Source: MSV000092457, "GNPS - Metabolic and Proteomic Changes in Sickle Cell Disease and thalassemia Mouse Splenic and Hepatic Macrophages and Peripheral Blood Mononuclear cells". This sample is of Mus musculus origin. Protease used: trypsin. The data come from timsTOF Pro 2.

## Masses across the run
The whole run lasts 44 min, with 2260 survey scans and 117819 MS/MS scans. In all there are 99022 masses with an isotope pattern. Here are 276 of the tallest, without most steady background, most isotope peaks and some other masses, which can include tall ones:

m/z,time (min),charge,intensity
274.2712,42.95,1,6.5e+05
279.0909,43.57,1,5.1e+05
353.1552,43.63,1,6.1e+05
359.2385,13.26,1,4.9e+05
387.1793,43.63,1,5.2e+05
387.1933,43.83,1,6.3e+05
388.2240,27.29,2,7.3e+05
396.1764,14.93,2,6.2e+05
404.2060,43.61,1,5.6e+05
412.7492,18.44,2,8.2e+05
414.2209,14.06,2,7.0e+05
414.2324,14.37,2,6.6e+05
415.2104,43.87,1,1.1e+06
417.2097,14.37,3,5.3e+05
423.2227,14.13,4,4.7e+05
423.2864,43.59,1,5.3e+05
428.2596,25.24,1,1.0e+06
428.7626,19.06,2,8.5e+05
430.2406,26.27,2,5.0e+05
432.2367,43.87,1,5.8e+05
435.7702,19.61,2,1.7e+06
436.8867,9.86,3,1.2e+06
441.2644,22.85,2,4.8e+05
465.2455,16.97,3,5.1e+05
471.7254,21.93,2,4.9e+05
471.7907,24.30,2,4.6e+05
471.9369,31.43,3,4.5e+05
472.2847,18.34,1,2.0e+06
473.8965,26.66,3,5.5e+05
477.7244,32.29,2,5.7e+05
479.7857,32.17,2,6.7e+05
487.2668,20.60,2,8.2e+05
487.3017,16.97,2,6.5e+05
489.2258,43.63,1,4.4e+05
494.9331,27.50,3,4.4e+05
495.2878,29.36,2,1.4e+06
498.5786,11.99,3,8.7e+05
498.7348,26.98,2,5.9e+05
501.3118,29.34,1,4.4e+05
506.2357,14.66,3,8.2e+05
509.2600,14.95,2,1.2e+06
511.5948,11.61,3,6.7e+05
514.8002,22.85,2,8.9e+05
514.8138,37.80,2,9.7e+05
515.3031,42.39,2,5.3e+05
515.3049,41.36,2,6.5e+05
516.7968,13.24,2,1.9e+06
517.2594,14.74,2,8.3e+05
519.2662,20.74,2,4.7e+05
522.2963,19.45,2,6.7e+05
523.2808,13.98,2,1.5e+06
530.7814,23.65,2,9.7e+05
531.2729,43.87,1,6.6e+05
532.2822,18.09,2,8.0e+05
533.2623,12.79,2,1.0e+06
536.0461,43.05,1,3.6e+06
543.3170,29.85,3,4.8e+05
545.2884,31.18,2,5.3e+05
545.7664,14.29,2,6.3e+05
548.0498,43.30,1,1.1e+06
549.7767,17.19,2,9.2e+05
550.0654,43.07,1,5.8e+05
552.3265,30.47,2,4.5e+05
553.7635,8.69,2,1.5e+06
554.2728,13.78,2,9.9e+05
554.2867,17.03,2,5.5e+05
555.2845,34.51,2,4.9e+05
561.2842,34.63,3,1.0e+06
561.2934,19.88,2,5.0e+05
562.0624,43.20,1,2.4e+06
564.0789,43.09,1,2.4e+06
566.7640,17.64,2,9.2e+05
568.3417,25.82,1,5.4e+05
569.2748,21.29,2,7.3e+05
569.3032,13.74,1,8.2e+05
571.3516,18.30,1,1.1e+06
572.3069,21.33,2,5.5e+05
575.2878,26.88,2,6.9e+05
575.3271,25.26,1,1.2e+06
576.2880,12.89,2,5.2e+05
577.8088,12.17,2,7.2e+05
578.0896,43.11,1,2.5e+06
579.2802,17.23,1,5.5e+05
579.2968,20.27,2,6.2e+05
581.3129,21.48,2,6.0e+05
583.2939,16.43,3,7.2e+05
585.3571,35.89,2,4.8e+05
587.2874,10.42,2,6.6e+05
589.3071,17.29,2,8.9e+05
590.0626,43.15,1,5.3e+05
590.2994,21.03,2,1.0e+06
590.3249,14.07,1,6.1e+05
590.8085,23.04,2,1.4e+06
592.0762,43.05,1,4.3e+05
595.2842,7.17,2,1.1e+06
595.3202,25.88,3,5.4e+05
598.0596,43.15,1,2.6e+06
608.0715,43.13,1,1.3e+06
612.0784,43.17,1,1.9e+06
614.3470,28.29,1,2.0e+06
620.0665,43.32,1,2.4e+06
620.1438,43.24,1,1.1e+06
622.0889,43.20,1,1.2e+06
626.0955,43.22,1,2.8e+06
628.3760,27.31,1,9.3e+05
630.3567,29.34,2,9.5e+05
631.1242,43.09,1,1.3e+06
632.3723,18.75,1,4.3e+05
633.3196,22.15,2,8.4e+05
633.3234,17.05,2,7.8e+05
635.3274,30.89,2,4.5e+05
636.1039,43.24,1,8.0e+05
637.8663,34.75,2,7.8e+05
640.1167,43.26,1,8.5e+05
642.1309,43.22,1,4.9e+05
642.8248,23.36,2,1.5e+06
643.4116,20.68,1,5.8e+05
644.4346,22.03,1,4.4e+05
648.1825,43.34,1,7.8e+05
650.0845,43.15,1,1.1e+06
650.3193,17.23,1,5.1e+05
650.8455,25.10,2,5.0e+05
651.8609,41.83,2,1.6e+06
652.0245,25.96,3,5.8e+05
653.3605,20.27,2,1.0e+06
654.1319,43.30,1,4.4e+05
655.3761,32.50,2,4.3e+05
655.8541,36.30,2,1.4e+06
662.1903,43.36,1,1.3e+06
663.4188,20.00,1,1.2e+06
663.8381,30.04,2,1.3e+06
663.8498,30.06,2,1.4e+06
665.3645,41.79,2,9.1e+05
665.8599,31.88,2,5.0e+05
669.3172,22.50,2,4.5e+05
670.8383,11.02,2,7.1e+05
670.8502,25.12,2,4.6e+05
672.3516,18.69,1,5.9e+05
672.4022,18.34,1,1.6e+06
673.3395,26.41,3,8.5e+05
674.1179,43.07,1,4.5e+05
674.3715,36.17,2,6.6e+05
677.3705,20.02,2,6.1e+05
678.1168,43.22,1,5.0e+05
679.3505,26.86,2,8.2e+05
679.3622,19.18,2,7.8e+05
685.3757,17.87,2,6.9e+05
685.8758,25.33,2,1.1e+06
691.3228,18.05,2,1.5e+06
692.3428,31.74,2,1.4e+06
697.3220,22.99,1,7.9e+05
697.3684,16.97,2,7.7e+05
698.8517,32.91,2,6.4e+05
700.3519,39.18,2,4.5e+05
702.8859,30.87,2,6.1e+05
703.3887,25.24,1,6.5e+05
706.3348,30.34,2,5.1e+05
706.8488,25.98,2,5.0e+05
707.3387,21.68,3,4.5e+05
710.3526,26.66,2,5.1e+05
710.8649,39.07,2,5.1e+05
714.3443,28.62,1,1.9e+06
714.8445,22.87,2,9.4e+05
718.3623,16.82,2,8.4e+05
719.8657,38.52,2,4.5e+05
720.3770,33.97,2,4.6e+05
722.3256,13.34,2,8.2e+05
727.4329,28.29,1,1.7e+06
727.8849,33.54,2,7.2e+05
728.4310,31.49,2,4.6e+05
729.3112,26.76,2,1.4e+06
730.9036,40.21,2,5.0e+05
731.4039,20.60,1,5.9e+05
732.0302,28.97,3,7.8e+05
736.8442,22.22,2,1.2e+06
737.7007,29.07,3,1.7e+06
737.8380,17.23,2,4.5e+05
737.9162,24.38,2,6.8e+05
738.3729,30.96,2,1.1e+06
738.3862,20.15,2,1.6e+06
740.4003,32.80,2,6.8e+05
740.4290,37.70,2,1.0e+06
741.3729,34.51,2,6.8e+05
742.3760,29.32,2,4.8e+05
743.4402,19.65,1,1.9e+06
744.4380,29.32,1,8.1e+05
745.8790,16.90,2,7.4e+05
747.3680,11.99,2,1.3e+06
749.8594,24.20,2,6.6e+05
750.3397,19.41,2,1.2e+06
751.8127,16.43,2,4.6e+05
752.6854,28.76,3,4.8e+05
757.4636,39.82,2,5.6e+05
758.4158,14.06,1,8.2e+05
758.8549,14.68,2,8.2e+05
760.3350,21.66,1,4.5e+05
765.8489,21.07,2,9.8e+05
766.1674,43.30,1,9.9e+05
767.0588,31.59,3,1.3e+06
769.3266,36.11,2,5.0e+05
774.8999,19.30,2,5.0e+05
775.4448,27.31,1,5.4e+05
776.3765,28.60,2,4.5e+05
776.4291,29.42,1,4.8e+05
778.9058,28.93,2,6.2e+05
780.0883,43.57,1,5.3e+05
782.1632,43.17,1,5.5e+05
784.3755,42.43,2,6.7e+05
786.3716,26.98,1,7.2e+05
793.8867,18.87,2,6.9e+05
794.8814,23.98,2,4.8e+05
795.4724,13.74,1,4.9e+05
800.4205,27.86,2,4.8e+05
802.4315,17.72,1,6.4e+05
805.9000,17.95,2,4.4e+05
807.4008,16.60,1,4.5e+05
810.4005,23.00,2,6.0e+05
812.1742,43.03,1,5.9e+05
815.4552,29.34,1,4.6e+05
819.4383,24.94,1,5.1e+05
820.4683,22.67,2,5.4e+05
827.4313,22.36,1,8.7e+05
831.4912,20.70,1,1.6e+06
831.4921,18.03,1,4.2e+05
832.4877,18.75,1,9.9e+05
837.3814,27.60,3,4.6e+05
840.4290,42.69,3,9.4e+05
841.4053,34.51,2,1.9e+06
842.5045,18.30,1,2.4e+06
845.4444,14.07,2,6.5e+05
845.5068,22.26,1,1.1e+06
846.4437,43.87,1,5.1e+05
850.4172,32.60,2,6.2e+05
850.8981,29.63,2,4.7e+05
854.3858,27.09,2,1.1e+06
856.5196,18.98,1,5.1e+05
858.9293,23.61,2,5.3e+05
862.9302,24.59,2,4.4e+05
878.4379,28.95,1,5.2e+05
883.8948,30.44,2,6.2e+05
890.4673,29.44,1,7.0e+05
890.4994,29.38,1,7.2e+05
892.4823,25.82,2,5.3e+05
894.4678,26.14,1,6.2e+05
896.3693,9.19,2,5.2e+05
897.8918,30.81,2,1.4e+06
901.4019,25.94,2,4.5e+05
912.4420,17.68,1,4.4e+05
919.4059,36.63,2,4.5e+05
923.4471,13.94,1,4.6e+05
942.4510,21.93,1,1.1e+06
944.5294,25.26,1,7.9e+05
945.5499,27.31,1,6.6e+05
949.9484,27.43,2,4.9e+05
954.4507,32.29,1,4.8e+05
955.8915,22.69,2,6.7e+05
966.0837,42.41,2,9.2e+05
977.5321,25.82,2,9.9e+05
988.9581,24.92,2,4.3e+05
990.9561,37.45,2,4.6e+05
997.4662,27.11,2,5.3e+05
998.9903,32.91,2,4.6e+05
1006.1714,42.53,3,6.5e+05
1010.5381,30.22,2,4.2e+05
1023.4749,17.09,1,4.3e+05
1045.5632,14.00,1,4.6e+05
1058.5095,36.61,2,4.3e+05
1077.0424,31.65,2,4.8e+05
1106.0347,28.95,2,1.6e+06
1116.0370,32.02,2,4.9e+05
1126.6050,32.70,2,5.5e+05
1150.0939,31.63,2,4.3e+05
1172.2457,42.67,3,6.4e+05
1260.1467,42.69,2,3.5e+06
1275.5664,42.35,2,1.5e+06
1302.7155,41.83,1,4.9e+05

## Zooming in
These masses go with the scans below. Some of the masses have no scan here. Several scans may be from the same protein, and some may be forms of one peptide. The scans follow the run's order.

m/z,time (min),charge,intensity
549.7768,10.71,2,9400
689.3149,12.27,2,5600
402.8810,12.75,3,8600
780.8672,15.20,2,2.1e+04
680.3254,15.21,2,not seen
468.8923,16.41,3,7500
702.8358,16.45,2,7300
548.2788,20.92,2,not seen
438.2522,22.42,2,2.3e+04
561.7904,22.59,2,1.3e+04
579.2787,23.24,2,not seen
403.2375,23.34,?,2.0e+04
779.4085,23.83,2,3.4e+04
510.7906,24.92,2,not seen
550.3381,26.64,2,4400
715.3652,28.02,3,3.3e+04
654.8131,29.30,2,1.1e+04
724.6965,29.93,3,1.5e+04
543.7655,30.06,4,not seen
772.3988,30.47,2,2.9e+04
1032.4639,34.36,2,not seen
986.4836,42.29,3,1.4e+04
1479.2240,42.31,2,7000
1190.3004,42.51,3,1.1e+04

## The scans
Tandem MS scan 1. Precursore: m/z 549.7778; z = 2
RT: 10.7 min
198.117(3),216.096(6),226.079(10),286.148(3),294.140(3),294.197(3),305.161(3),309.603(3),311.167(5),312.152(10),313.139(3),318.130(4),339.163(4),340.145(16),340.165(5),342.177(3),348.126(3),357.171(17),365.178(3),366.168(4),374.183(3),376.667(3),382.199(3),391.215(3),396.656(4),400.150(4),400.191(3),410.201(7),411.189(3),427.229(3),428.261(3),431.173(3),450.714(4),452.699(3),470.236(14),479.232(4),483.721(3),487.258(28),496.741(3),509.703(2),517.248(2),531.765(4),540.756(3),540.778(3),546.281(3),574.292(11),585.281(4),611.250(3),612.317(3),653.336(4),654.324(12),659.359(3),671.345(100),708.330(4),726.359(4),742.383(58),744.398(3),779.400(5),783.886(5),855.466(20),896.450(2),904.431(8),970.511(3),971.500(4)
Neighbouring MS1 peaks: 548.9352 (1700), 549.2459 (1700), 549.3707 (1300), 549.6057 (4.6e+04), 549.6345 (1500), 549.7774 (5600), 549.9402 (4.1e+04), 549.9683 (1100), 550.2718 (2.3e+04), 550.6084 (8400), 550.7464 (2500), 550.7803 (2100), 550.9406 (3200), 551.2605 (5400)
Explained peaks: {"y4": 487.26, "y5 +S": 574.29, "y6 +P": 671.35, "y7 +A": 742.38, "y8 +I": 855.47, "y2-NH3": 286.15, "y4-NH3": 470.24, "y6-H2O": 653.34, "y6-NH3": 654.32, "b2-H2O": 226.08, "b3-H2O": 339.16, "b4-H2O": 410.20, "b4-NH3": 411.19, "a2": 216.10, "parent-H2O++": 540.78}
Proposed sequence: QDIAPSPSQR
Reliability: near certain
Other possibilities: none close
Source protein: Integrin alpha-D (Itgad, Q3V0T4) (or a close relative)

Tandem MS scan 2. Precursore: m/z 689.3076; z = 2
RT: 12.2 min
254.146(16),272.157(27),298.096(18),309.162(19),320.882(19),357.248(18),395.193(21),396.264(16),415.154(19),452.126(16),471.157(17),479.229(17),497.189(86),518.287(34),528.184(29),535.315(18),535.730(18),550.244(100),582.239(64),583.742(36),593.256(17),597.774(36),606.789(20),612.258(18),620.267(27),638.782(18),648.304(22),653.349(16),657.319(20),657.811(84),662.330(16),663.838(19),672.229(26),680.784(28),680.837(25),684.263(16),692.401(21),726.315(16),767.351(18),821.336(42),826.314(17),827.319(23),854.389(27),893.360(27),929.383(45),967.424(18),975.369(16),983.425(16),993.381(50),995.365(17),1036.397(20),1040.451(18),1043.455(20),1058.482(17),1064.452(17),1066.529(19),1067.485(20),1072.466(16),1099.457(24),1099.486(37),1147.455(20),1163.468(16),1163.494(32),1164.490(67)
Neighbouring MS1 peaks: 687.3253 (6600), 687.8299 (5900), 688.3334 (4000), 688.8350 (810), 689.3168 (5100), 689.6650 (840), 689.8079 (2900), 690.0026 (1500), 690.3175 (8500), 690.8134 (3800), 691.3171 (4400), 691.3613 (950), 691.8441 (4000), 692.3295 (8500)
Explained peaks: {"y3 +TM(ox)K": 395.19, "y5 +C(cam)E": 684.26, "y6 +H": 821.34, "y8 +GD": 993.38, "y8++": 497.19, "y10 +GL": 1163.49, "y10++": 582.24, "y11++ +L": 638.78, "b3 +TLG": 272.16, "b8": 854.39, "b9 +E": 983.43, "y5-CH4SO": 620.27, "y8-H2O": 975.37, "y10-CH4SO++": 550.24, "y11-CH4SO++": 606.79, "b3-H2O": 254.15, "parent-NH3++": 680.78, "int(HC(cam)ET)": 528.18}
Proposed sequence: TLGLGDHC(cam)ETM(ox)K
Reliability: near certain
Other possibilities: none close
Source protein: Integrin alpha-D (Itgad, Q3V0T4)

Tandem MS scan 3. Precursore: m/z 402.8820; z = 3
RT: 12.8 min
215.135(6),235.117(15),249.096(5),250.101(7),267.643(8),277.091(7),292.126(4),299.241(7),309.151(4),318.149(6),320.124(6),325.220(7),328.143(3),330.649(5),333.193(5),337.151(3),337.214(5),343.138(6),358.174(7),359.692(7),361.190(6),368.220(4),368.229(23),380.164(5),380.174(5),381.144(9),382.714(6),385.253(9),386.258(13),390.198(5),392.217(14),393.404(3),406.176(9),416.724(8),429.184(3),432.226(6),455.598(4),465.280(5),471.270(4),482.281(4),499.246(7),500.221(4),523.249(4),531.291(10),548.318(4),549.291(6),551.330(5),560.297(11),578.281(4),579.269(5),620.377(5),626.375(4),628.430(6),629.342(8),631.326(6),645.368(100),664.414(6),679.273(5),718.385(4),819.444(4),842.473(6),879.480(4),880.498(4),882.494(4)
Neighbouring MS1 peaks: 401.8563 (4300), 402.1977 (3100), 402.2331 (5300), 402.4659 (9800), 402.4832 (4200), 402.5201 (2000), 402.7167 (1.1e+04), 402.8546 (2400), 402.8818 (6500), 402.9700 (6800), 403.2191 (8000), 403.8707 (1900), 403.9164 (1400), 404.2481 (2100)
Explained peaks: {"y3 +PLR": 385.25, "y4 +Y": 548.32, "y5 +P": 645.37, "y7 +PH": 879.48, "y3-NH3": 368.23, "y4-NH3": 531.29, "int(PYP)": 358.17}
Proposed sequence: AQQPHPYPLR
Reliability: very likely
Other possibilities: none close
Source protein: Integrin alpha-D (Itgad, Q3V0T4)

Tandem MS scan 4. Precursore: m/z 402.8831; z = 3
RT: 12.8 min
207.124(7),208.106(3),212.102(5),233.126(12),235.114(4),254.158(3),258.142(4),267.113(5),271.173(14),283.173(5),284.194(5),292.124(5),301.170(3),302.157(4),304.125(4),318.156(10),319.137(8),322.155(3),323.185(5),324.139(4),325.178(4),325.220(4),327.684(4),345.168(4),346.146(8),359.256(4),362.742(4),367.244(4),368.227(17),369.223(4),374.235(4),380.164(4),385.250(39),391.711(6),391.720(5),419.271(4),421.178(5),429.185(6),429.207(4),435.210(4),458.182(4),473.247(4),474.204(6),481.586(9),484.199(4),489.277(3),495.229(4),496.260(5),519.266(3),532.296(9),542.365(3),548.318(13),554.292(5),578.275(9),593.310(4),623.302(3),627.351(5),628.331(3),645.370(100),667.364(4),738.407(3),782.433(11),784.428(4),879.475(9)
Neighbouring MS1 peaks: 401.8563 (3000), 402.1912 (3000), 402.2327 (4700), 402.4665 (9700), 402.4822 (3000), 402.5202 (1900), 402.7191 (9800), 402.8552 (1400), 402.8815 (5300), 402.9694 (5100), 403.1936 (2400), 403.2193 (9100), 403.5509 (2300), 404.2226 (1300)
Same precursor as scan 3 and at about the same time. The peaks in common include that scan's y3, y4, y5 and y7.
Explained peaks: {"y3 +PLR": 385.25, "y4 +Y": 548.32, "y5 +P": 645.37, "y5++": 323.19, "y6 +H": 782.43, "y6++": 391.72, "y7 +P": 879.48, "y2-NH3": 271.17, "y3-H2O": 367.24, "y3-NH3": 368.23}
Proposed sequence: AQQPHPYPLR
Reliability: near certain
Other possibilities: none close
Source protein: Integrin alpha-D (Itgad, Q3V0T4)

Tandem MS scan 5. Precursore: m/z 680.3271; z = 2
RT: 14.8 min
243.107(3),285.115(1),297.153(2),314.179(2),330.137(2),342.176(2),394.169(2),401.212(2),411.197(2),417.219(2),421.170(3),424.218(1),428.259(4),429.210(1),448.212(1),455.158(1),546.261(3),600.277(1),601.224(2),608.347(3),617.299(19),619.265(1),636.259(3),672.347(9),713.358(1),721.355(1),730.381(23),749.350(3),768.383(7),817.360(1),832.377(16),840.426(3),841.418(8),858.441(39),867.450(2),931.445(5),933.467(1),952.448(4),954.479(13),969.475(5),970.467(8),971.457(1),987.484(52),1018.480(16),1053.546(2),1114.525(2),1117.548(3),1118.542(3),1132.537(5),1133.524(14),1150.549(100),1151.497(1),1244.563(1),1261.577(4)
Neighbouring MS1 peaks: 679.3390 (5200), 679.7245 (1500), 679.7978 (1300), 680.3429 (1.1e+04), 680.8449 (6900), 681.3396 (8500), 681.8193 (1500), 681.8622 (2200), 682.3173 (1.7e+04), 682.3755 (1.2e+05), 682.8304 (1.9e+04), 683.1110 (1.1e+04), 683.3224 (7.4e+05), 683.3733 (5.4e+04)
Explained peaks: {"y4": 428.26, "y6 +PM(ox)": 672.35, "y7 +C(cam)": 832.38, "y8 +V": 931.45, "y9 +S": 1018.48, "y10 +V": 1117.55, "b3 +GGQ": 243.11, "b4 +V": 342.18, "b5 +S": 429.21, "y3-NH3": 314.18, "y6-CH4SO": 608.35, "y7-CH4SO": 768.38, "y8-CH4SO": 867.45, "y9-CH4SO": 954.48, "y10-CH4SO": 1053.55, "b5-H2O": 411.20, "a5": 401.21, "y10 M+1": 1118.54}
Proposed sequence: GGQVSVC(cam)PM(ox)PGVR
Reliability: near certain
Other possibilities: none close
Source protein: Integrin alpha-D (Itgad, Q3V0T4)

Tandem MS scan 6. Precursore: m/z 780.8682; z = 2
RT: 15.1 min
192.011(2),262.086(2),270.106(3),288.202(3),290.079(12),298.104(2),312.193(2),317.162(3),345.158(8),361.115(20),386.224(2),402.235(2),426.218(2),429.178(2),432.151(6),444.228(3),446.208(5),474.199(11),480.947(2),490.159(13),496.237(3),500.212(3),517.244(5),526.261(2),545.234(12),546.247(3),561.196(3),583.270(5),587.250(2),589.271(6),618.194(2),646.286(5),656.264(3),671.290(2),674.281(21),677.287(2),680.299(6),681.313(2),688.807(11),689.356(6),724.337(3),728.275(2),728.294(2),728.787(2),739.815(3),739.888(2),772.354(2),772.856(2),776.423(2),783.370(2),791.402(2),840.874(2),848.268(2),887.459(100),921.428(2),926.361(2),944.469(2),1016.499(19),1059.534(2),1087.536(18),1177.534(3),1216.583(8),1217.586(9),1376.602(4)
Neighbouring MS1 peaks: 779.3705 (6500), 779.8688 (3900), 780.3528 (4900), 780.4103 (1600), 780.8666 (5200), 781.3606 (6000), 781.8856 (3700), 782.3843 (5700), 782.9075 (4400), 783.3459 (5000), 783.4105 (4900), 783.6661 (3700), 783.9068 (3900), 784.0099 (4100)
Explained peaks: {"y2 +LR": 288.20, "y6": 689.36, "y8 +PT": 887.46, "y8++": 444.23, "y9 +E": 1016.50, "y10 +A": 1087.54, "y11 +E": 1216.58, "y12 +C(cam)": 1376.60, "y12++": 688.81, "y13++ +A": 724.34, "b3 +LAC(cam)": 345.16, "b4 +E": 474.20, "b5 +A": 545.23, "b6 +E": 674.28, "y12-NH3++": 680.30, "b6-H2O": 656.26, "a3": 317.16, "a4": 446.21, "a5": 517.24, "a6": 646.29, "parent-NH3++": 772.35, "int(C(cam)E-CO)": 262.09, "int(C(cam)E)": 290.08, "int(AC(cam)E)": 361.12, "int(AC(cam)EA)": 432.15, "int(C(cam)EAE)": 490.16, "parent-NH3++ M+1": 772.86, "y11 M+1": 1217.59}
Proposed sequence: LAC(cam)EAEPTGQESLR
Reliability: near certain
Other possibilities: none close
Source protein: Integrin alpha-D (Itgad, Q3V0T4)

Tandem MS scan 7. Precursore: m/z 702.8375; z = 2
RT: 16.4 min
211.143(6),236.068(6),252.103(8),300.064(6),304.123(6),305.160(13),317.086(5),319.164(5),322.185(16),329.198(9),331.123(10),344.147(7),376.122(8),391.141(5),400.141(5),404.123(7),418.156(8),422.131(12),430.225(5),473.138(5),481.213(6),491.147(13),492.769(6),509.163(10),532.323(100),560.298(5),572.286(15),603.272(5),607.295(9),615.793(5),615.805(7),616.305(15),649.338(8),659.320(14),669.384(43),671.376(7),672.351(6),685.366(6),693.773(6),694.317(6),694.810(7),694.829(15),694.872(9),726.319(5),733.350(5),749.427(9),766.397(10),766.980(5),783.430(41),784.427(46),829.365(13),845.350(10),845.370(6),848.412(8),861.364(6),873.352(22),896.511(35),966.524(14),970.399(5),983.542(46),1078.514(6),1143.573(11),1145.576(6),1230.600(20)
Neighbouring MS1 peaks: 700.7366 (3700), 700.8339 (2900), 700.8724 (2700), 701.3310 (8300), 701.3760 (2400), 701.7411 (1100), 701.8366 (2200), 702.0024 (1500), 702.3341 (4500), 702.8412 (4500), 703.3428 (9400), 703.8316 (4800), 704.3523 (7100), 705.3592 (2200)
Explained peaks: {"y2 +FR": 322.19, "y4 +PI": 532.32, "y5 +H": 669.38, "y6 +N": 783.43, "y7 +I": 896.51, "y8 +S": 983.54, "y9 +C(cam)": 1143.57, "y9++": 572.29, "y10 +S": 1230.60, "y10++": 615.81, "y11++ +S": 659.32, "b4": 422.13, "b5 +S": 509.16, "b8 +INH": 873.35, "b9 +P": 970.40, "b11++ +IF": 615.79, "y2-NH3": 305.16, "y6-NH3": 766.40, "y8-NH3": 966.52, "y10-NH3++": 607.30, "b4-H2O": 404.12, "b5-H2O": 491.15, "a8": 845.35, "parent-NH3++": 694.32, "int(PI)": 211.14}
Proposed sequence: SSSC(cam)SINHPIFR
Reliability: near certain
Other possibilities: none close
Source protein: Integrin alpha-D (Itgad, Q3V0T4)

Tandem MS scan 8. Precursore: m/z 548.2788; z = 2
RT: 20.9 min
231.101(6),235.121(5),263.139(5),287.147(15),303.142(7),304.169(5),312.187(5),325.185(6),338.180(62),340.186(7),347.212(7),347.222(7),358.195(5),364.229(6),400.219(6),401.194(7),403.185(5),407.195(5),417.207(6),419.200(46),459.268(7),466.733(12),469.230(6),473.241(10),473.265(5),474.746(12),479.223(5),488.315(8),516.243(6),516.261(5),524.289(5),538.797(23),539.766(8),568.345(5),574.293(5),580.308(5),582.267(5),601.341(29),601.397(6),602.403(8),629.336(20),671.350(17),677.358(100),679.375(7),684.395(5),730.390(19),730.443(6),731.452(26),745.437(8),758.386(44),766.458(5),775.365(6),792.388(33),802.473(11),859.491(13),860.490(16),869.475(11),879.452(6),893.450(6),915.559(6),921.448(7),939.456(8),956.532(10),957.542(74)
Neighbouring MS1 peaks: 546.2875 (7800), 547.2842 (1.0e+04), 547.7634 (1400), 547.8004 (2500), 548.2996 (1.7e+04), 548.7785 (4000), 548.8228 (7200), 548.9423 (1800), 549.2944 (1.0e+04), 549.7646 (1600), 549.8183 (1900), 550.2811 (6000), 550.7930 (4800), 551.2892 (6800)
Explained peaks: {"y2 +YR": 338.18, "y4 +LE": 580.31, "y5 +P": 677.36, "y6 +D": 792.39, "y7++ +R": 474.75, "b3 +FRD": 419.20, "b4 +P": 516.26, "b5 +L": 629.34, "b6 +E": 758.39, "b7 +Y": 921.45, "y6-NH3": 775.37, "b2-NH3": 287.15, "b3-H2O": 401.19, "a5": 601.34, "a6": 730.39, "a7": 893.45, "parent-NH3++": 539.77, "int(PLE)": 340.19}
Proposed sequence: FRDPLEYR
Reliability: near certain
Other possibilities: none close
Source protein: Integrin alpha-D (Itgad, Q3V0T4)
Probable second peptide in the scan: HPEELSLLR (2+), giving y4 488.32, y5 601.40, y6 730.44, y7 859.49, y8 956.53

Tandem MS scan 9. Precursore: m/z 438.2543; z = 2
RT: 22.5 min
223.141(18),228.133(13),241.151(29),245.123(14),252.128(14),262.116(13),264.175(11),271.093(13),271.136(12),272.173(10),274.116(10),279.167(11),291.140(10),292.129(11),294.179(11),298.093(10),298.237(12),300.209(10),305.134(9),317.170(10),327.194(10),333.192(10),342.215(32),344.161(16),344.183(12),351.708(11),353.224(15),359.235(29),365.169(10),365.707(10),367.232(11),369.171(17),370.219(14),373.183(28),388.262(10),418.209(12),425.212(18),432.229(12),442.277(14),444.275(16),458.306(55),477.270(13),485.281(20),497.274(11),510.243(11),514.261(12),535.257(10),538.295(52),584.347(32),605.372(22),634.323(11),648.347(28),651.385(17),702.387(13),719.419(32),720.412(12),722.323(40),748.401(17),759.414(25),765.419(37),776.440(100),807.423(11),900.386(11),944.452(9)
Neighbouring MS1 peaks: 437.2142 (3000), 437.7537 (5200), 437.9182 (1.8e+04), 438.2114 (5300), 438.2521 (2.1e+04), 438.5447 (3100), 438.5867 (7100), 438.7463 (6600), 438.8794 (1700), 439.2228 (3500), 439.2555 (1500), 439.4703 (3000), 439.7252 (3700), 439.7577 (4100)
Explained peaks: {"y3 +ALR": 359.24, "y4 +V": 458.31, "y5 +F": 605.37, "y6 +N": 719.42, "y7 +G": 776.44, "b3 +VGN": 271.14, "b4 +F": 418.21, "y3-NH3": 342.22, "y6-NH3": 702.39, "y7-NH3": 759.41}
Proposed sequence: VGNFVALR
Reliability: near certain
Other possibilities: none close
Source protein: Integrin alpha-D (Itgad, Q3V0T4)

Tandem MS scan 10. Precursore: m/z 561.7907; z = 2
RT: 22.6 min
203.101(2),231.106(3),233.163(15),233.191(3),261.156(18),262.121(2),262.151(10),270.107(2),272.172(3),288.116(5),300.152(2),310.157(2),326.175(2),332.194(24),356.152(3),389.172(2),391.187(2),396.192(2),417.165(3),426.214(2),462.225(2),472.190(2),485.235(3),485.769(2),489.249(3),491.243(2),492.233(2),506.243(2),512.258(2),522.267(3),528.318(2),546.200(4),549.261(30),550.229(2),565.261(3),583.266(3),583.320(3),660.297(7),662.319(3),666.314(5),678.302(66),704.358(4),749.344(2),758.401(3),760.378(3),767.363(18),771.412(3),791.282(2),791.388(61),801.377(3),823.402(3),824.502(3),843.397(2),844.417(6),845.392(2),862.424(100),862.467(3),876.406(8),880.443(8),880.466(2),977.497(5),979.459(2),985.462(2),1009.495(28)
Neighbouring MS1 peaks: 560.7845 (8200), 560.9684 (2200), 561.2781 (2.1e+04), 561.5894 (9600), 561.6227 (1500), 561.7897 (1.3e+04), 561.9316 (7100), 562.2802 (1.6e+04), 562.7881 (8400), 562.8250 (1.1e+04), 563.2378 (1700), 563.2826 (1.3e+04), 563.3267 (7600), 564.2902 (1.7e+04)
Explained peaks: {"y2 +SR": 262.15, "y3 +E": 391.19, "y4 +T": 492.23, "y5 +G": 549.26, "y6 +E": 678.30, "y7 +I": 791.39, "y7++": 396.19, "y8 +A": 862.42, "y9 +F": 1009.50, "b2 +IF": 261.16, "b3 +A": 332.19, "y6-H2O": 660.30, "y8-H2O": 844.42, "y8-NH3": 845.39, "a2": 233.16, "int(EGT-H2O)": 270.11, "int(EGT)": 288.12, "int(IEG)": 300.15}
Proposed sequence: IFAIEGTESR
Reliability: near certain
Other possibilities: none close
Source protein: Integrin alpha-D (Itgad, Q3V0T4)

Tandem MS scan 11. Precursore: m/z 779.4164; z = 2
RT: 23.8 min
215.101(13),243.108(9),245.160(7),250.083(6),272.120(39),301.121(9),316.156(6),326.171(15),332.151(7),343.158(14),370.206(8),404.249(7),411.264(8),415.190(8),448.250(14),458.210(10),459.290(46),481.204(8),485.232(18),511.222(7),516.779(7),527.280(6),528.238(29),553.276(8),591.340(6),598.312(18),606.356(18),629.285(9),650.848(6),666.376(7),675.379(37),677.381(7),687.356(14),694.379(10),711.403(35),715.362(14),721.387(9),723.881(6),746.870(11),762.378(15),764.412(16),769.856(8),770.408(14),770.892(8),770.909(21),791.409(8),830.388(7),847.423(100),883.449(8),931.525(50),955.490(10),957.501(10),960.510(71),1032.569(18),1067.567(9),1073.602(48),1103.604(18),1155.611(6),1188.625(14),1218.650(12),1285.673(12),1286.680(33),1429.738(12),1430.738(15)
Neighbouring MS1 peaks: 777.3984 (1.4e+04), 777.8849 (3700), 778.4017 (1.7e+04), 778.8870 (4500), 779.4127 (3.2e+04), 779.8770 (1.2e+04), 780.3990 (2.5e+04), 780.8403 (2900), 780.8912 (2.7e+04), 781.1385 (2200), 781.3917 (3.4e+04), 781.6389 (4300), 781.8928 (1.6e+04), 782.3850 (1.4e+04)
Explained peaks: {"y4": 448.25, "y6 +VQ": 675.38, "y8 +GD": 847.42, "y9 +L": 960.51, "y10 +L": 1073.60, "y11 +D": 1188.63, "y12 +P": 1285.67, "y14 +GS": 1429.74, "y14++": 715.36, "b4": 370.21, "b5 +D": 485.23, "b6 +L": 598.31, "b7 +L": 711.40, "b9 +GD": 883.45, "y8-NH3": 830.39, "b7-NH3": 694.38, "a3": 245.16, "parent-H2O++": 770.41, "parent-NH3++": 770.91, "int(DV)": 215.10, "int(PDL)": 326.17, "int(DVQ)": 343.16, "y14 M+1": 1430.74}
Proposed sequence: KGSPDLLGDVQSSVR
Reliability: near certain
Other possibilities: none close
Source protein: Integrin alpha-D (Itgad, Q3V0T4)

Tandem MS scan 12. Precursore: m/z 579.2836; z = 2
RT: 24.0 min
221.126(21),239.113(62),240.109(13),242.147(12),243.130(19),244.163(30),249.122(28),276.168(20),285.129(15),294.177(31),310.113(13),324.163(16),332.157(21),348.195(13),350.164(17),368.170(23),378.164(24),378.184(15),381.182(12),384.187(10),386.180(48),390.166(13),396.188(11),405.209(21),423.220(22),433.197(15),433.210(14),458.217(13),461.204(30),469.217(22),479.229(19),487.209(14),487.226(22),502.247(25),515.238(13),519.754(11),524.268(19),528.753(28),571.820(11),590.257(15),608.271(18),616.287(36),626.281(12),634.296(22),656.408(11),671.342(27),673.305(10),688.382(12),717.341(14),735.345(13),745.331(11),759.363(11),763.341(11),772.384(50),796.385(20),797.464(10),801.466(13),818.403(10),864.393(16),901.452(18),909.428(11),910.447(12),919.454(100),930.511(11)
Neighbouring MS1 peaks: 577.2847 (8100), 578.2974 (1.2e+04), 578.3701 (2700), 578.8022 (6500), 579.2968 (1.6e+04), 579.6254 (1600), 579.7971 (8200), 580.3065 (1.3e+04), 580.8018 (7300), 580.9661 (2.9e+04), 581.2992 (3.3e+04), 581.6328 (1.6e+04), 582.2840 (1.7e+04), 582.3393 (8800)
Explained peaks: {"y2 +FK": 294.18, "y3 +E": 423.22, "y4 +T": 524.27, "y5 +F": 671.34, "y6 +T": 772.38, "y7 +F": 919.45, "y8++ +H": 528.75, "b2 +TH": 239.11, "b3 +F": 386.18, "b4 +T": 487.23, "b5 +F": 634.30, "b6 +T": 735.35, "b6++": 368.17, "b7 +E": 864.39, "y2-H2O": 276.17, "y3-H2O": 405.21, "y6-NH3++": 378.18, "y7-H2O": 901.45, "y8-H2O++": 519.75, "b4-H2O": 469.22, "b5-H2O": 616.29, "b6-H2O": 717.34, "int(FT-CO)": 221.13, "int(FT)": 249.12, "int(FTE)": 378.16, "int(FTF)": 396.19}
Proposed sequence: THFTFTEFK
Reliability: near certain
Other possibilities: none close
Source protein: Integrin alpha-D (Itgad, Q3V0T4)

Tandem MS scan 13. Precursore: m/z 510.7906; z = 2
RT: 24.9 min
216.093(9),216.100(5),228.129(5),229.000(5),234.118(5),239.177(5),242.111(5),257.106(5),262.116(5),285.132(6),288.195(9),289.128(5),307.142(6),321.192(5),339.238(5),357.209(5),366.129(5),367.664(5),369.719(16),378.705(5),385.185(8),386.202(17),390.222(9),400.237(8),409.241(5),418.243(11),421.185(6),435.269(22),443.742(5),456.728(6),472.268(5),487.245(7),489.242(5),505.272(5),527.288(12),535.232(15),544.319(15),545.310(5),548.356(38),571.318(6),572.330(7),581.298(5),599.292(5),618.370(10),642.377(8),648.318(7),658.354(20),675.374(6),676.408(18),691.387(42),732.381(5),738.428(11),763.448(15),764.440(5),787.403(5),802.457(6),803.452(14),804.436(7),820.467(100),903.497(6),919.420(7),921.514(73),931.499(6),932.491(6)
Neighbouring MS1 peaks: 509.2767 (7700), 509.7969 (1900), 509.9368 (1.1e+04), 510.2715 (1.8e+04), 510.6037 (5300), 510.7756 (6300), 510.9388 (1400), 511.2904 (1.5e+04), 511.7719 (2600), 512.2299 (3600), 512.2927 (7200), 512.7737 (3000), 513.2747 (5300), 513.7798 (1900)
Explained peaks: {"y3 +FLR": 435.27, "y4 +L": 548.36, "y5 +Q": 676.41, "y6 +S": 763.45, "y7 +G": 820.47, "y8 +T": 921.51, "y3-NH3": 418.24, "y7-H2O": 802.46, "y7-NH3": 803.45, "y8-H2O": 903.50, "int(SQ)": 216.10, "int(GSQL)": 386.20}
Proposed sequence: VTGSQLFLR
Reliability: near certain
Other possibilities: none close
Source protein: Integrin alpha-D (Itgad, Q3V0T4)

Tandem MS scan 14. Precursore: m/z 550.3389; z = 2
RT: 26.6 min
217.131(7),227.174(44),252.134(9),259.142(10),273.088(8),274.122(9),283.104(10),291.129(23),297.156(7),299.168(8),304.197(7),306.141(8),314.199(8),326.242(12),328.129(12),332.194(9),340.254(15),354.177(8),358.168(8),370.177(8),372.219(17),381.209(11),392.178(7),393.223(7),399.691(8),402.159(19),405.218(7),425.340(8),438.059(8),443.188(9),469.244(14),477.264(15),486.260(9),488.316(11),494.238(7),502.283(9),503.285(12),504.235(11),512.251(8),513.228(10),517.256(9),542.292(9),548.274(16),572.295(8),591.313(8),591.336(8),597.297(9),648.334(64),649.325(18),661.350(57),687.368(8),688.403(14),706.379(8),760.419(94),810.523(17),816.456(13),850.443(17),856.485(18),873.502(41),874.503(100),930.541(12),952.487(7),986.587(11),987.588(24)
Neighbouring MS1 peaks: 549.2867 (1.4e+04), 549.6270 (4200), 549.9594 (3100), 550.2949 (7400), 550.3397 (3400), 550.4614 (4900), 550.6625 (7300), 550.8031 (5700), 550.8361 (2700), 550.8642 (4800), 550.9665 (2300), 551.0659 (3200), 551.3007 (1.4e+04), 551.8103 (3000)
Explained peaks: {"y3 +GQK": 332.19, "y5 +TD": 548.27, "y6 +I": 661.35, "y7 +V": 760.42, "y8 +I": 873.50, "y9 +L": 986.59, "b2 +IL": 227.17, "b3 +I": 340.25, "y8-NH3": 856.49, "int(LIV)": 326.24, "int(TDGQ)": 402.16}
Proposed sequence: ILIVITDGQK
Reliability: near certain
Other possibilities: none close
Source protein: Integrin alpha-D (Itgad, Q3V0T4)
Probable second peptide in the scan: LLIIGNSSVGK (2+), giving y5 477.26, y7 648.33, y9 874.50, y10 987.59

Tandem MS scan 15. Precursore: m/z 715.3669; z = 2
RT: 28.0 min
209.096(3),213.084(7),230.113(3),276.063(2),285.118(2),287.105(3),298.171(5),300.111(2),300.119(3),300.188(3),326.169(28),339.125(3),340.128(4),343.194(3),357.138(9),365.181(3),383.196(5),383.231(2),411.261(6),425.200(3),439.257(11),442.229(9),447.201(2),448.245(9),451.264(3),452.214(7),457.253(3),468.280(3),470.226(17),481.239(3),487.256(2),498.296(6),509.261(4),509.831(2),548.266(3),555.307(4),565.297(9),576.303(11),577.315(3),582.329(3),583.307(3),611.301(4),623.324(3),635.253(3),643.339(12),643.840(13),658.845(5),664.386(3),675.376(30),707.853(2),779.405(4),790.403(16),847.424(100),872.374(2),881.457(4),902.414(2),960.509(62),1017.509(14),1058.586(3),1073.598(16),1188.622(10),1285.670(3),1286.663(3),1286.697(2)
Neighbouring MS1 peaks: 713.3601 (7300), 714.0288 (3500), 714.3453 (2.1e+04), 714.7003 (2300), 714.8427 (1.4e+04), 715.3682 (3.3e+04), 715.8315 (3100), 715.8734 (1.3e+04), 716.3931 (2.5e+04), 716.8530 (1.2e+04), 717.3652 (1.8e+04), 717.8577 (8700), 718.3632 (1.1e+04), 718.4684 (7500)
Relative to scan 11, the neutral mass is about 128.10 Da lighter. Shared peaks include that scan's y4, y6, y8, y9, y10, y11 and y12. Moved by the same mass: that scan's b5 to 357.14 (b4 here), b7 to 583.31 (b6 here).
Explained peaks: {"y4": 448.25, "y5 +Q": 576.30, "y6 +V": 675.38, "y7 +D": 790.40, "y8 +G": 847.42, "y9 +L": 960.51, "y10 +L": 1073.60, "y11 +D": 1188.62, "y12 +P": 1285.67, "y12++": 643.34, "b4": 357.14, "b5 +L": 470.23, "b6 +L": 583.31, "b4-H2O": 339.13, "b5-H2O": 452.21, "b6-H2O": 565.30, "a5": 442.23, "int(PD)": 213.08, "int(SPD)": 300.12, "int(PDL)": 326.17, "int(PDLL)": 439.26, "int(PDLLGD)": 611.30, "y12++ M+1": 643.84, "y12 M+1": 1286.66}
Proposed sequence: GSPDLLGDVQSSVR
Reliability: near certain
Other possibilities: none close
Source protein: Integrin alpha-D (Itgad, Q3V0T4)

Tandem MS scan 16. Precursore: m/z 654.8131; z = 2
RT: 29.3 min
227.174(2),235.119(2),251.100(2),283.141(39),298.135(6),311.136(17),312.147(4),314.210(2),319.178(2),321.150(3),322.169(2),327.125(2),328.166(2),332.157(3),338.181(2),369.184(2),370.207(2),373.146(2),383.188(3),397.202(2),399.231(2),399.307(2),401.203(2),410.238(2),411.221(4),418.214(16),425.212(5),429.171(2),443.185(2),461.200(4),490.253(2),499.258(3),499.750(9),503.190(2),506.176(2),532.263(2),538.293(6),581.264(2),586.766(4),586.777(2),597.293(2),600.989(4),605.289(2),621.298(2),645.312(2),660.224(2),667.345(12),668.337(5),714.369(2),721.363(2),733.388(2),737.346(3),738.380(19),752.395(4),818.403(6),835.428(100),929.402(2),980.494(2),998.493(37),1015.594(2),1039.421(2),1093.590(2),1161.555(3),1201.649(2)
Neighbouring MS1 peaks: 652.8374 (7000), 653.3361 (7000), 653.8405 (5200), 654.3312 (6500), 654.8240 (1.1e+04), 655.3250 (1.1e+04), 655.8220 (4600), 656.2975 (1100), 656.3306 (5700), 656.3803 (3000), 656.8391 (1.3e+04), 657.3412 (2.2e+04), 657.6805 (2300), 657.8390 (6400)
Explained peaks: {"y2 +YR": 338.18, "y3 +S": 425.21, "y4 +L": 538.29, "y5 +E": 667.35, "y6 +A": 738.38, "y7 +P": 835.43, "y7++": 418.21, "y8 +Y": 998.49, "y8++": 499.75, "y9 +Y": 1161.56, "b2 +FY": 311.14, "y2-NH3": 321.15, "y7-NH3": 818.40, "a2": 283.14, "int(SY)": 251.10, "int(YPA)": 332.16, "int(AELS)": 401.20, "int(PAEL)": 411.22, "int(YPAE)": 461.20}
Proposed sequence: FYYPAELSYR
Reliability: near certain
Other possibilities: none close
Source protein: Integrin alpha-D (Itgad, Q3V0T4)

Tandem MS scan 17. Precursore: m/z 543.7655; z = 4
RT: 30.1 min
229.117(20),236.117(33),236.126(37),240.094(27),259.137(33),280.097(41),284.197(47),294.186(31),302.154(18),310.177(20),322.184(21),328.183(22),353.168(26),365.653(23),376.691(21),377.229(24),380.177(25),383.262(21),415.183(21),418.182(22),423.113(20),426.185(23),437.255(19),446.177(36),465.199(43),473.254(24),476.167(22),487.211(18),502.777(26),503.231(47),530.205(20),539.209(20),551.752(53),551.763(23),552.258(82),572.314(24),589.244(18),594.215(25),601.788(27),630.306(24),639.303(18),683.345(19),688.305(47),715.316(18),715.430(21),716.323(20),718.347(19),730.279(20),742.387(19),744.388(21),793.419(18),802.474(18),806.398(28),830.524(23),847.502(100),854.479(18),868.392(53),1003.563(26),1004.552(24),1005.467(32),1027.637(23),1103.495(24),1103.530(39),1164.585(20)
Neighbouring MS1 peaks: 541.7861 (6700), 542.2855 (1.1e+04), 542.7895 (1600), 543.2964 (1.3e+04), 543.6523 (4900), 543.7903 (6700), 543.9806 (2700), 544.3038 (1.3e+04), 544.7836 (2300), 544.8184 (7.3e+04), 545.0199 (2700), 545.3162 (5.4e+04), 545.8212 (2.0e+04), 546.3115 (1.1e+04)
Explained peaks: {"y5++": 353.17, "y6 +Y": 868.39, "y7 +H": 1005.47, "y7++": 503.23, "y8++ +P": 551.75, "b5": 476.17, "b6 +L": 589.24, "b7 +V": 688.31, "y2-NH3": 259.14, "y6-NH3++": 426.19}
Proposed sequence: DGSTDLVLIGVPHYYEHTR
Reliability: very likely
Other possibilities: none close
Source protein: Integrin alpha-D (Itgad, Q3V0T4) (or a close relative)

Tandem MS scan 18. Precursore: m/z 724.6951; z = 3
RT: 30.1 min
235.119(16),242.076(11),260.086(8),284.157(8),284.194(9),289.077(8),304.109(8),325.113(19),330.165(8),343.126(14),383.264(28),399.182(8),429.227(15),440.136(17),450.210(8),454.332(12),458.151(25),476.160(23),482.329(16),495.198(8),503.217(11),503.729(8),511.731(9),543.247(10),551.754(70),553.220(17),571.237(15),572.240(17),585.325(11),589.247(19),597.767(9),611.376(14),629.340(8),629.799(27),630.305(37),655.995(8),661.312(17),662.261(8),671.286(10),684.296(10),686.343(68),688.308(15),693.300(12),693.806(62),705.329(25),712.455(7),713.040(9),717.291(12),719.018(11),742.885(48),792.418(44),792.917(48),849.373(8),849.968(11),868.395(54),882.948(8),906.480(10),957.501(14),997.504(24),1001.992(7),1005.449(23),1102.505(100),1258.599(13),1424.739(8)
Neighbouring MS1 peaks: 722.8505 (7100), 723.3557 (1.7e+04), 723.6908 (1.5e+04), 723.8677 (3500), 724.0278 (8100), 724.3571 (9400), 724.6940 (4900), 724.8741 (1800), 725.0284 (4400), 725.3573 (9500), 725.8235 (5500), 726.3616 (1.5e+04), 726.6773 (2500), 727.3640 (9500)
Same neutral mass as scan 17, in a different charge state and at about the same time. Recurring here: scan 17's b5, b6, b7, y6, y7 and y8++.
Explained peaks: {"y5": 705.33, "y6 +Y": 868.40, "y7 +H": 1005.45, "y8 +P": 1102.51, "y8++": 551.75, "y10 +GV": 1258.60, "y10++": 629.80, "y11++ +I": 686.34, "y12++ +L": 742.89, "y13++ +V": 792.42, "y15++ +DL": 906.48, "b3 +DGS": 260.09, "b5 +TD": 476.16, "b6 +L": 589.25, "b7 +V": 688.31, "y8-NH3++": 543.25, "b3-H2O": 242.08, "b4-H2O": 343.13, "b5-H2O": 458.15, "b6-H2O": 571.24, "parent-NH3+++": 719.02, "int(PH)": 235.12, "int(LIG)": 284.19, "int(TDL)": 330.17, "int(VLIG)": 383.26, "y10++ M+1": 630.31, "y13++ M+1": 792.92}
Proposed sequence: DGSTDLVLIGVPHYYEHTR
Reliability: near certain
Other possibilities: none close
Source protein: Integrin alpha-D (Itgad, Q3V0T4) (or a close relative)

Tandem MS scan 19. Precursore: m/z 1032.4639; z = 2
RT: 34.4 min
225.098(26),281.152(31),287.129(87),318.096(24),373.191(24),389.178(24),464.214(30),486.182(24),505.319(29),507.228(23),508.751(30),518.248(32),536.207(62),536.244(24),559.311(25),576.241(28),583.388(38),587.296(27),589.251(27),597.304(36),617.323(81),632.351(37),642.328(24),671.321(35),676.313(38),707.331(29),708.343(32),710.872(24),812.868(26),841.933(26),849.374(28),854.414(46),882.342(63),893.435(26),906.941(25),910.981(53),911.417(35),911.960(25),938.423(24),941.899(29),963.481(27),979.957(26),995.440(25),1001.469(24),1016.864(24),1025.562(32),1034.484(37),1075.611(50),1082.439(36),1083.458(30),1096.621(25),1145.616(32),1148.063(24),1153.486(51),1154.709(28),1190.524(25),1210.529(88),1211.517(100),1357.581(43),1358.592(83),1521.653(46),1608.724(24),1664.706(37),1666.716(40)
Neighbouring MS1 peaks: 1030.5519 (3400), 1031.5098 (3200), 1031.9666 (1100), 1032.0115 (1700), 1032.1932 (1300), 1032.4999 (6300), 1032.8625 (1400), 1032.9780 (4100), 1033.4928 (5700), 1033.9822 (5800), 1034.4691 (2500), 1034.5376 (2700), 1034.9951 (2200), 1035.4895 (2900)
Explained peaks: {"y4": 536.21, "y7 +C(cam)SV": 882.34, "y8 +L": 995.44, "y9 +S": 1082.44, "y10 +A": 1153.49, "y11 +G": 1210.53, "y12 +F": 1357.58, "y15 +GSY": 1664.71, "b7": 707.33, "b8 +F": 854.41, "b9 +G": 911.42}
Proposed sequence: GTQIGSYFGASLC(cam)SVDMDR
Reliability: very likely
Other possibilities: none close
Source protein: Integrin alpha-D (Itgad, Q3V0T4) (or a close relative)

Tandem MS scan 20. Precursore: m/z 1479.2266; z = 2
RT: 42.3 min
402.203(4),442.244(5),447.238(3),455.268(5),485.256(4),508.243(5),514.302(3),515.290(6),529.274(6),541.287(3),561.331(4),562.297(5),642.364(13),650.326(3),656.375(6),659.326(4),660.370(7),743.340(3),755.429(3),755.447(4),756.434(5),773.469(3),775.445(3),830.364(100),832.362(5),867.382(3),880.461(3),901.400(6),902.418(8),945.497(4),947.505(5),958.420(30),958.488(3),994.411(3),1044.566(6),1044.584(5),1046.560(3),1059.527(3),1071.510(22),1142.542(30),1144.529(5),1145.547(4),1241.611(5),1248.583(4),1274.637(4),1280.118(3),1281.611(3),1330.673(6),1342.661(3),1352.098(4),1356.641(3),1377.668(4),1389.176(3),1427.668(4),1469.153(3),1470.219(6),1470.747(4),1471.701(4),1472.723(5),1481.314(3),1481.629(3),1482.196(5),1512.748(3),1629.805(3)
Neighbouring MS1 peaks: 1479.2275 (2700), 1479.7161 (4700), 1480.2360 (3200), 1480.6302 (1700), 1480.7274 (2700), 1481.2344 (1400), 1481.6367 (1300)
Explained peaks: {"y7": 830.36, "y8 +A": 901.40, "y9 +G": 958.42, "y10 +I": 1071.51, "y11 +A": 1142.54, "y12 +V": 1241.61, "y13 +D": 1356.64, "y14 +A": 1427.67, "b7": 660.37, "b10 +LGD": 945.50, "b11 +V": 1044.57, "b14 +NGD": 1330.67, "b5-H2O": 442.24, "b7-H2O": 642.36, "b8-H2O": 755.45, "b16-H2O": 1512.75, "parent-H2O++": 1470.22}
Proposed sequence: FGAALTVLGDVNGDSLADVAIGAPGEEENR
Reliability: very likely
Other possibilities: none close
Source protein: Integrin alpha-D (Itgad, Q3V0T4) (or a close relative)

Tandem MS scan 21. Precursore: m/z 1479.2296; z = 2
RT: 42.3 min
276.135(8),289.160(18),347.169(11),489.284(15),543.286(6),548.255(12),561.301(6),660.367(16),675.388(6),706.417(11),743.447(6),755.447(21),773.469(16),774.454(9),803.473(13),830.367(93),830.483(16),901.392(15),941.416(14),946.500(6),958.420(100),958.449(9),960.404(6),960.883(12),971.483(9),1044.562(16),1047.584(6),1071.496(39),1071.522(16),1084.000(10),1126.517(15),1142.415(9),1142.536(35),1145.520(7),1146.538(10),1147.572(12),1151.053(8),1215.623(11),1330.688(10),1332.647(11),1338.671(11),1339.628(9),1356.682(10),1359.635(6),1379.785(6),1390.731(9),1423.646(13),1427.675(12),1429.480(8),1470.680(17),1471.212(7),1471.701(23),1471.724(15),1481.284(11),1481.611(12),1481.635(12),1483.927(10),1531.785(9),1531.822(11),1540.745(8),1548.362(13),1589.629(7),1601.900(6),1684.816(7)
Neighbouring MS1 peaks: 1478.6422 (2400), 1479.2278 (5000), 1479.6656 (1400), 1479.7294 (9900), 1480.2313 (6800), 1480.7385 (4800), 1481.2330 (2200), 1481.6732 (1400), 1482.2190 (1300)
Same precursor as scan 20 and at about the same time. The peaks in common include scan 20's b11, b14, y7, y8, y9, y10, y11 and y14.
Explained peaks: {"y2 +NR": 289.16, "y7": 830.37, "y8 +A": 901.39, "y9 +G": 958.42, "y10 +I": 1071.50, "y11 +A": 1142.54, "y14 +ADV": 1427.68, "y15 +L": 1540.75, "b3 +FGA": 276.14, "b4 +A": 347.17, "b6 +LT": 561.30, "b7 +V": 660.37, "b8 +L": 773.47, "b9 +G": 830.48, "b11 +DV": 1044.56, "b13 +NG": 1215.62, "b14 +D": 1330.69, "y13-NH3": 1339.63, "y22-H2O++": 1084.00, "y27-H2O++": 1332.65, "b6-H2O": 543.29, "b8-H2O": 755.45, "parent-NH3++": 1470.68}
Proposed sequence: FGAALTVLGDVNGDSLADVAIGAPGEEENR
Reliability: near certain
Other possibilities: none close
Source protein: Integrin alpha-D (Itgad, Q3V0T4) (or a close relative)

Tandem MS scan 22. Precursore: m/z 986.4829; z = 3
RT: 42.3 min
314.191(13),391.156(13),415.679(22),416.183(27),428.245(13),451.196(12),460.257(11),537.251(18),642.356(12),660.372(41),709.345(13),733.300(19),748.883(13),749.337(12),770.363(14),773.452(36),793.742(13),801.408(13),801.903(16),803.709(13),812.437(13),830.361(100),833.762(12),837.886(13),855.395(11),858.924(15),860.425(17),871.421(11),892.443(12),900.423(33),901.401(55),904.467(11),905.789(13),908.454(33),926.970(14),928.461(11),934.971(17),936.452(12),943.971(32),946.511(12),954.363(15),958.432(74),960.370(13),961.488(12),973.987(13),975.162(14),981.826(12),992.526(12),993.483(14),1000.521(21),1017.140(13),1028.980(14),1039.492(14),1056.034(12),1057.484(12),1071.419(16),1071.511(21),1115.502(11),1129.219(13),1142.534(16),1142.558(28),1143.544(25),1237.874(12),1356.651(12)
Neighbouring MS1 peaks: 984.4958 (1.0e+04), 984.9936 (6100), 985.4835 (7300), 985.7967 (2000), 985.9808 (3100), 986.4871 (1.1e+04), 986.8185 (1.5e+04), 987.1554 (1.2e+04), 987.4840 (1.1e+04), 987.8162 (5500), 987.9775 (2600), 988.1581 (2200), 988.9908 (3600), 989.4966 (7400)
The same neutral mass as scan 20, at another charge and at about the same time. Shared peaks include that scan's b7, y7, y8, y9, y10, y11 and y13.
Explained peaks: {"y6": 733.30, "y7 +P": 830.36, "y7++": 415.68, "y8 +A": 901.40, "y8++": 451.20, "y9 +G": 958.43, "y10 +I": 1071.51, "y11 +A": 1142.53, "y13 +DV": 1356.65, "y18++": 900.42, "b5": 460.26, "b7 +TV": 660.37, "b8 +L": 773.45, "b7-H2O": 642.36}
Proposed sequence: FGAALTVLGDVNGDSLADVAIGAPGEEENR
Reliability: very likely
Other possibilities: none close
Source protein: Integrin alpha-D (Itgad, Q3V0T4) (or a close relative)

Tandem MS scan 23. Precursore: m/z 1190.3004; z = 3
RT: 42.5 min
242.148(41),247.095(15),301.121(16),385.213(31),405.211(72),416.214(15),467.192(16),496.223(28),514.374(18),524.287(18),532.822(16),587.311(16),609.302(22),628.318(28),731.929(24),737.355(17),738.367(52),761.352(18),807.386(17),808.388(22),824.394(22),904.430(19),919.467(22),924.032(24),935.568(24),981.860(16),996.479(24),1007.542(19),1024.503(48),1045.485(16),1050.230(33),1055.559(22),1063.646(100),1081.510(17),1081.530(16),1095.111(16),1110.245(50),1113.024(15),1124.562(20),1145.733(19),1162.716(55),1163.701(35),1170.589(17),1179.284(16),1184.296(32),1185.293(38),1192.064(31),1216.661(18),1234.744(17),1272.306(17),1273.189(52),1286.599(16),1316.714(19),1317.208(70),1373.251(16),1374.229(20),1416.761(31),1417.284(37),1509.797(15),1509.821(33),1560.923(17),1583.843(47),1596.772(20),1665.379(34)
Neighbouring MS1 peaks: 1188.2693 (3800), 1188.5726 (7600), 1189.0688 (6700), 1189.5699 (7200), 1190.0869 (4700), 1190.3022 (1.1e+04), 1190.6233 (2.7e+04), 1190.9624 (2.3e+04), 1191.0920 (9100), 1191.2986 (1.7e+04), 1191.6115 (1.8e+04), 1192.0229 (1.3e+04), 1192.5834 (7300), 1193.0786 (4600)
Explained peaks: {"y4": 514.37, "y8": 935.57, "y10 +GA": 1063.65, "y11 +V": 1162.72, "y15": 1560.92, "y25++": 1273.19, "y26++ +S": 1316.71, "y27++ +L": 1373.25, "y28++ +S": 1416.76, "y31+++ +FGQ": 1055.56, "b2 +LQ": 242.15, "b3 +Y": 405.21, "b5 +FG": 609.30, "b6 +Q": 737.36, "b7 +S": 824.39, "b9 +LS": 1024.50, "b10 +G": 1081.53, "b8-H2O": 919.47, "parent-H2O+++": 1184.30, "int(QSLS)": 416.21}
Proposed sequence: LQYFGQSLSGGQDLTQDGLVDLAVGAQGHVLLLR
Reliability: very likely
Other possibilities: none close
Source protein: Integrin alpha-D (Itgad, Q3V0T4)

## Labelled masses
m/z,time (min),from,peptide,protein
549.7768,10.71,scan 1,QDIAPSPSQR,Itgad (or a close relative)
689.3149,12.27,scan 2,TLGLGDHC(cam)ETM(ox)K,Itgad
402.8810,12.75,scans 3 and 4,AQQPHPYPLR,Itgad
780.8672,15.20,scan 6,LAC(cam)EAEPTGQESLR,Itgad
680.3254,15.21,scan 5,GGQVSVC(cam)PM(ox)PGVR,Itgad
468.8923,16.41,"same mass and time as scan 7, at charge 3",SSSC(cam)SINHPIFR,Itgad
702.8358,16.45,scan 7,SSSC(cam)SINHPIFR,Itgad
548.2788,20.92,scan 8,FRDPLEYR,Itgad
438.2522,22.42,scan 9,VGNFVALR,Itgad
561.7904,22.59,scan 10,IFAIEGTESR,Itgad
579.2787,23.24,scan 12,THFTFTEFK,Itgad
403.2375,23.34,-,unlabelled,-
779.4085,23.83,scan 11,KGSPDLLGDVQSSVR,Itgad
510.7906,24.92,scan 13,VTGSQLFLR,Itgad
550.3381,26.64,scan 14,ILIVITDGQK,Itgad
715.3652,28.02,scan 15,GSPDLLGDVQSSVR,Itgad
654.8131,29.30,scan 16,FYYPAELSYR,Itgad
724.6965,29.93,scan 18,DGSTDLVLIGVPHYYEHTR,Itgad (or a close relative)
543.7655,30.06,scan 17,DGSTDLVLIGVPHYYEHTR,Itgad (or a close relative)
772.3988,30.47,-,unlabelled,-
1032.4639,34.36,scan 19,GTQIGSYFGASLC(cam)SVDMDR,Itgad (or a close relative)
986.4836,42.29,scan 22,FGAALTVLGDVNGDSLADVAIGAPGEEENR,Itgad (or a close relative)
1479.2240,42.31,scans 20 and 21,FGAALTVLGDVNGDSLADVAIGAPGEEENR,Itgad (or a close relative)
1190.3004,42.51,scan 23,LQYFGQSLSGGQDLTQDGLVDLAVGAQGHVLLLR,Itgad

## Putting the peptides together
- Scans 1, 2, 3, 4, 5, 6, 7, 8, 9, 10, 11, 12, 13, 14, 15, 16, 17, 18, 19, 20, 21, 22 and 23: 19 peptides of Integrin alpha-D (Itgad, Q3V0T4). These scans cover residues 207-215, 261-278, 324-331, 341-350, 459-509, 529-558, 570-622, 668-682, 711-722, 826-835 and 840-875 of its 1168 residues. 4 of the peptides could also come from a close relative.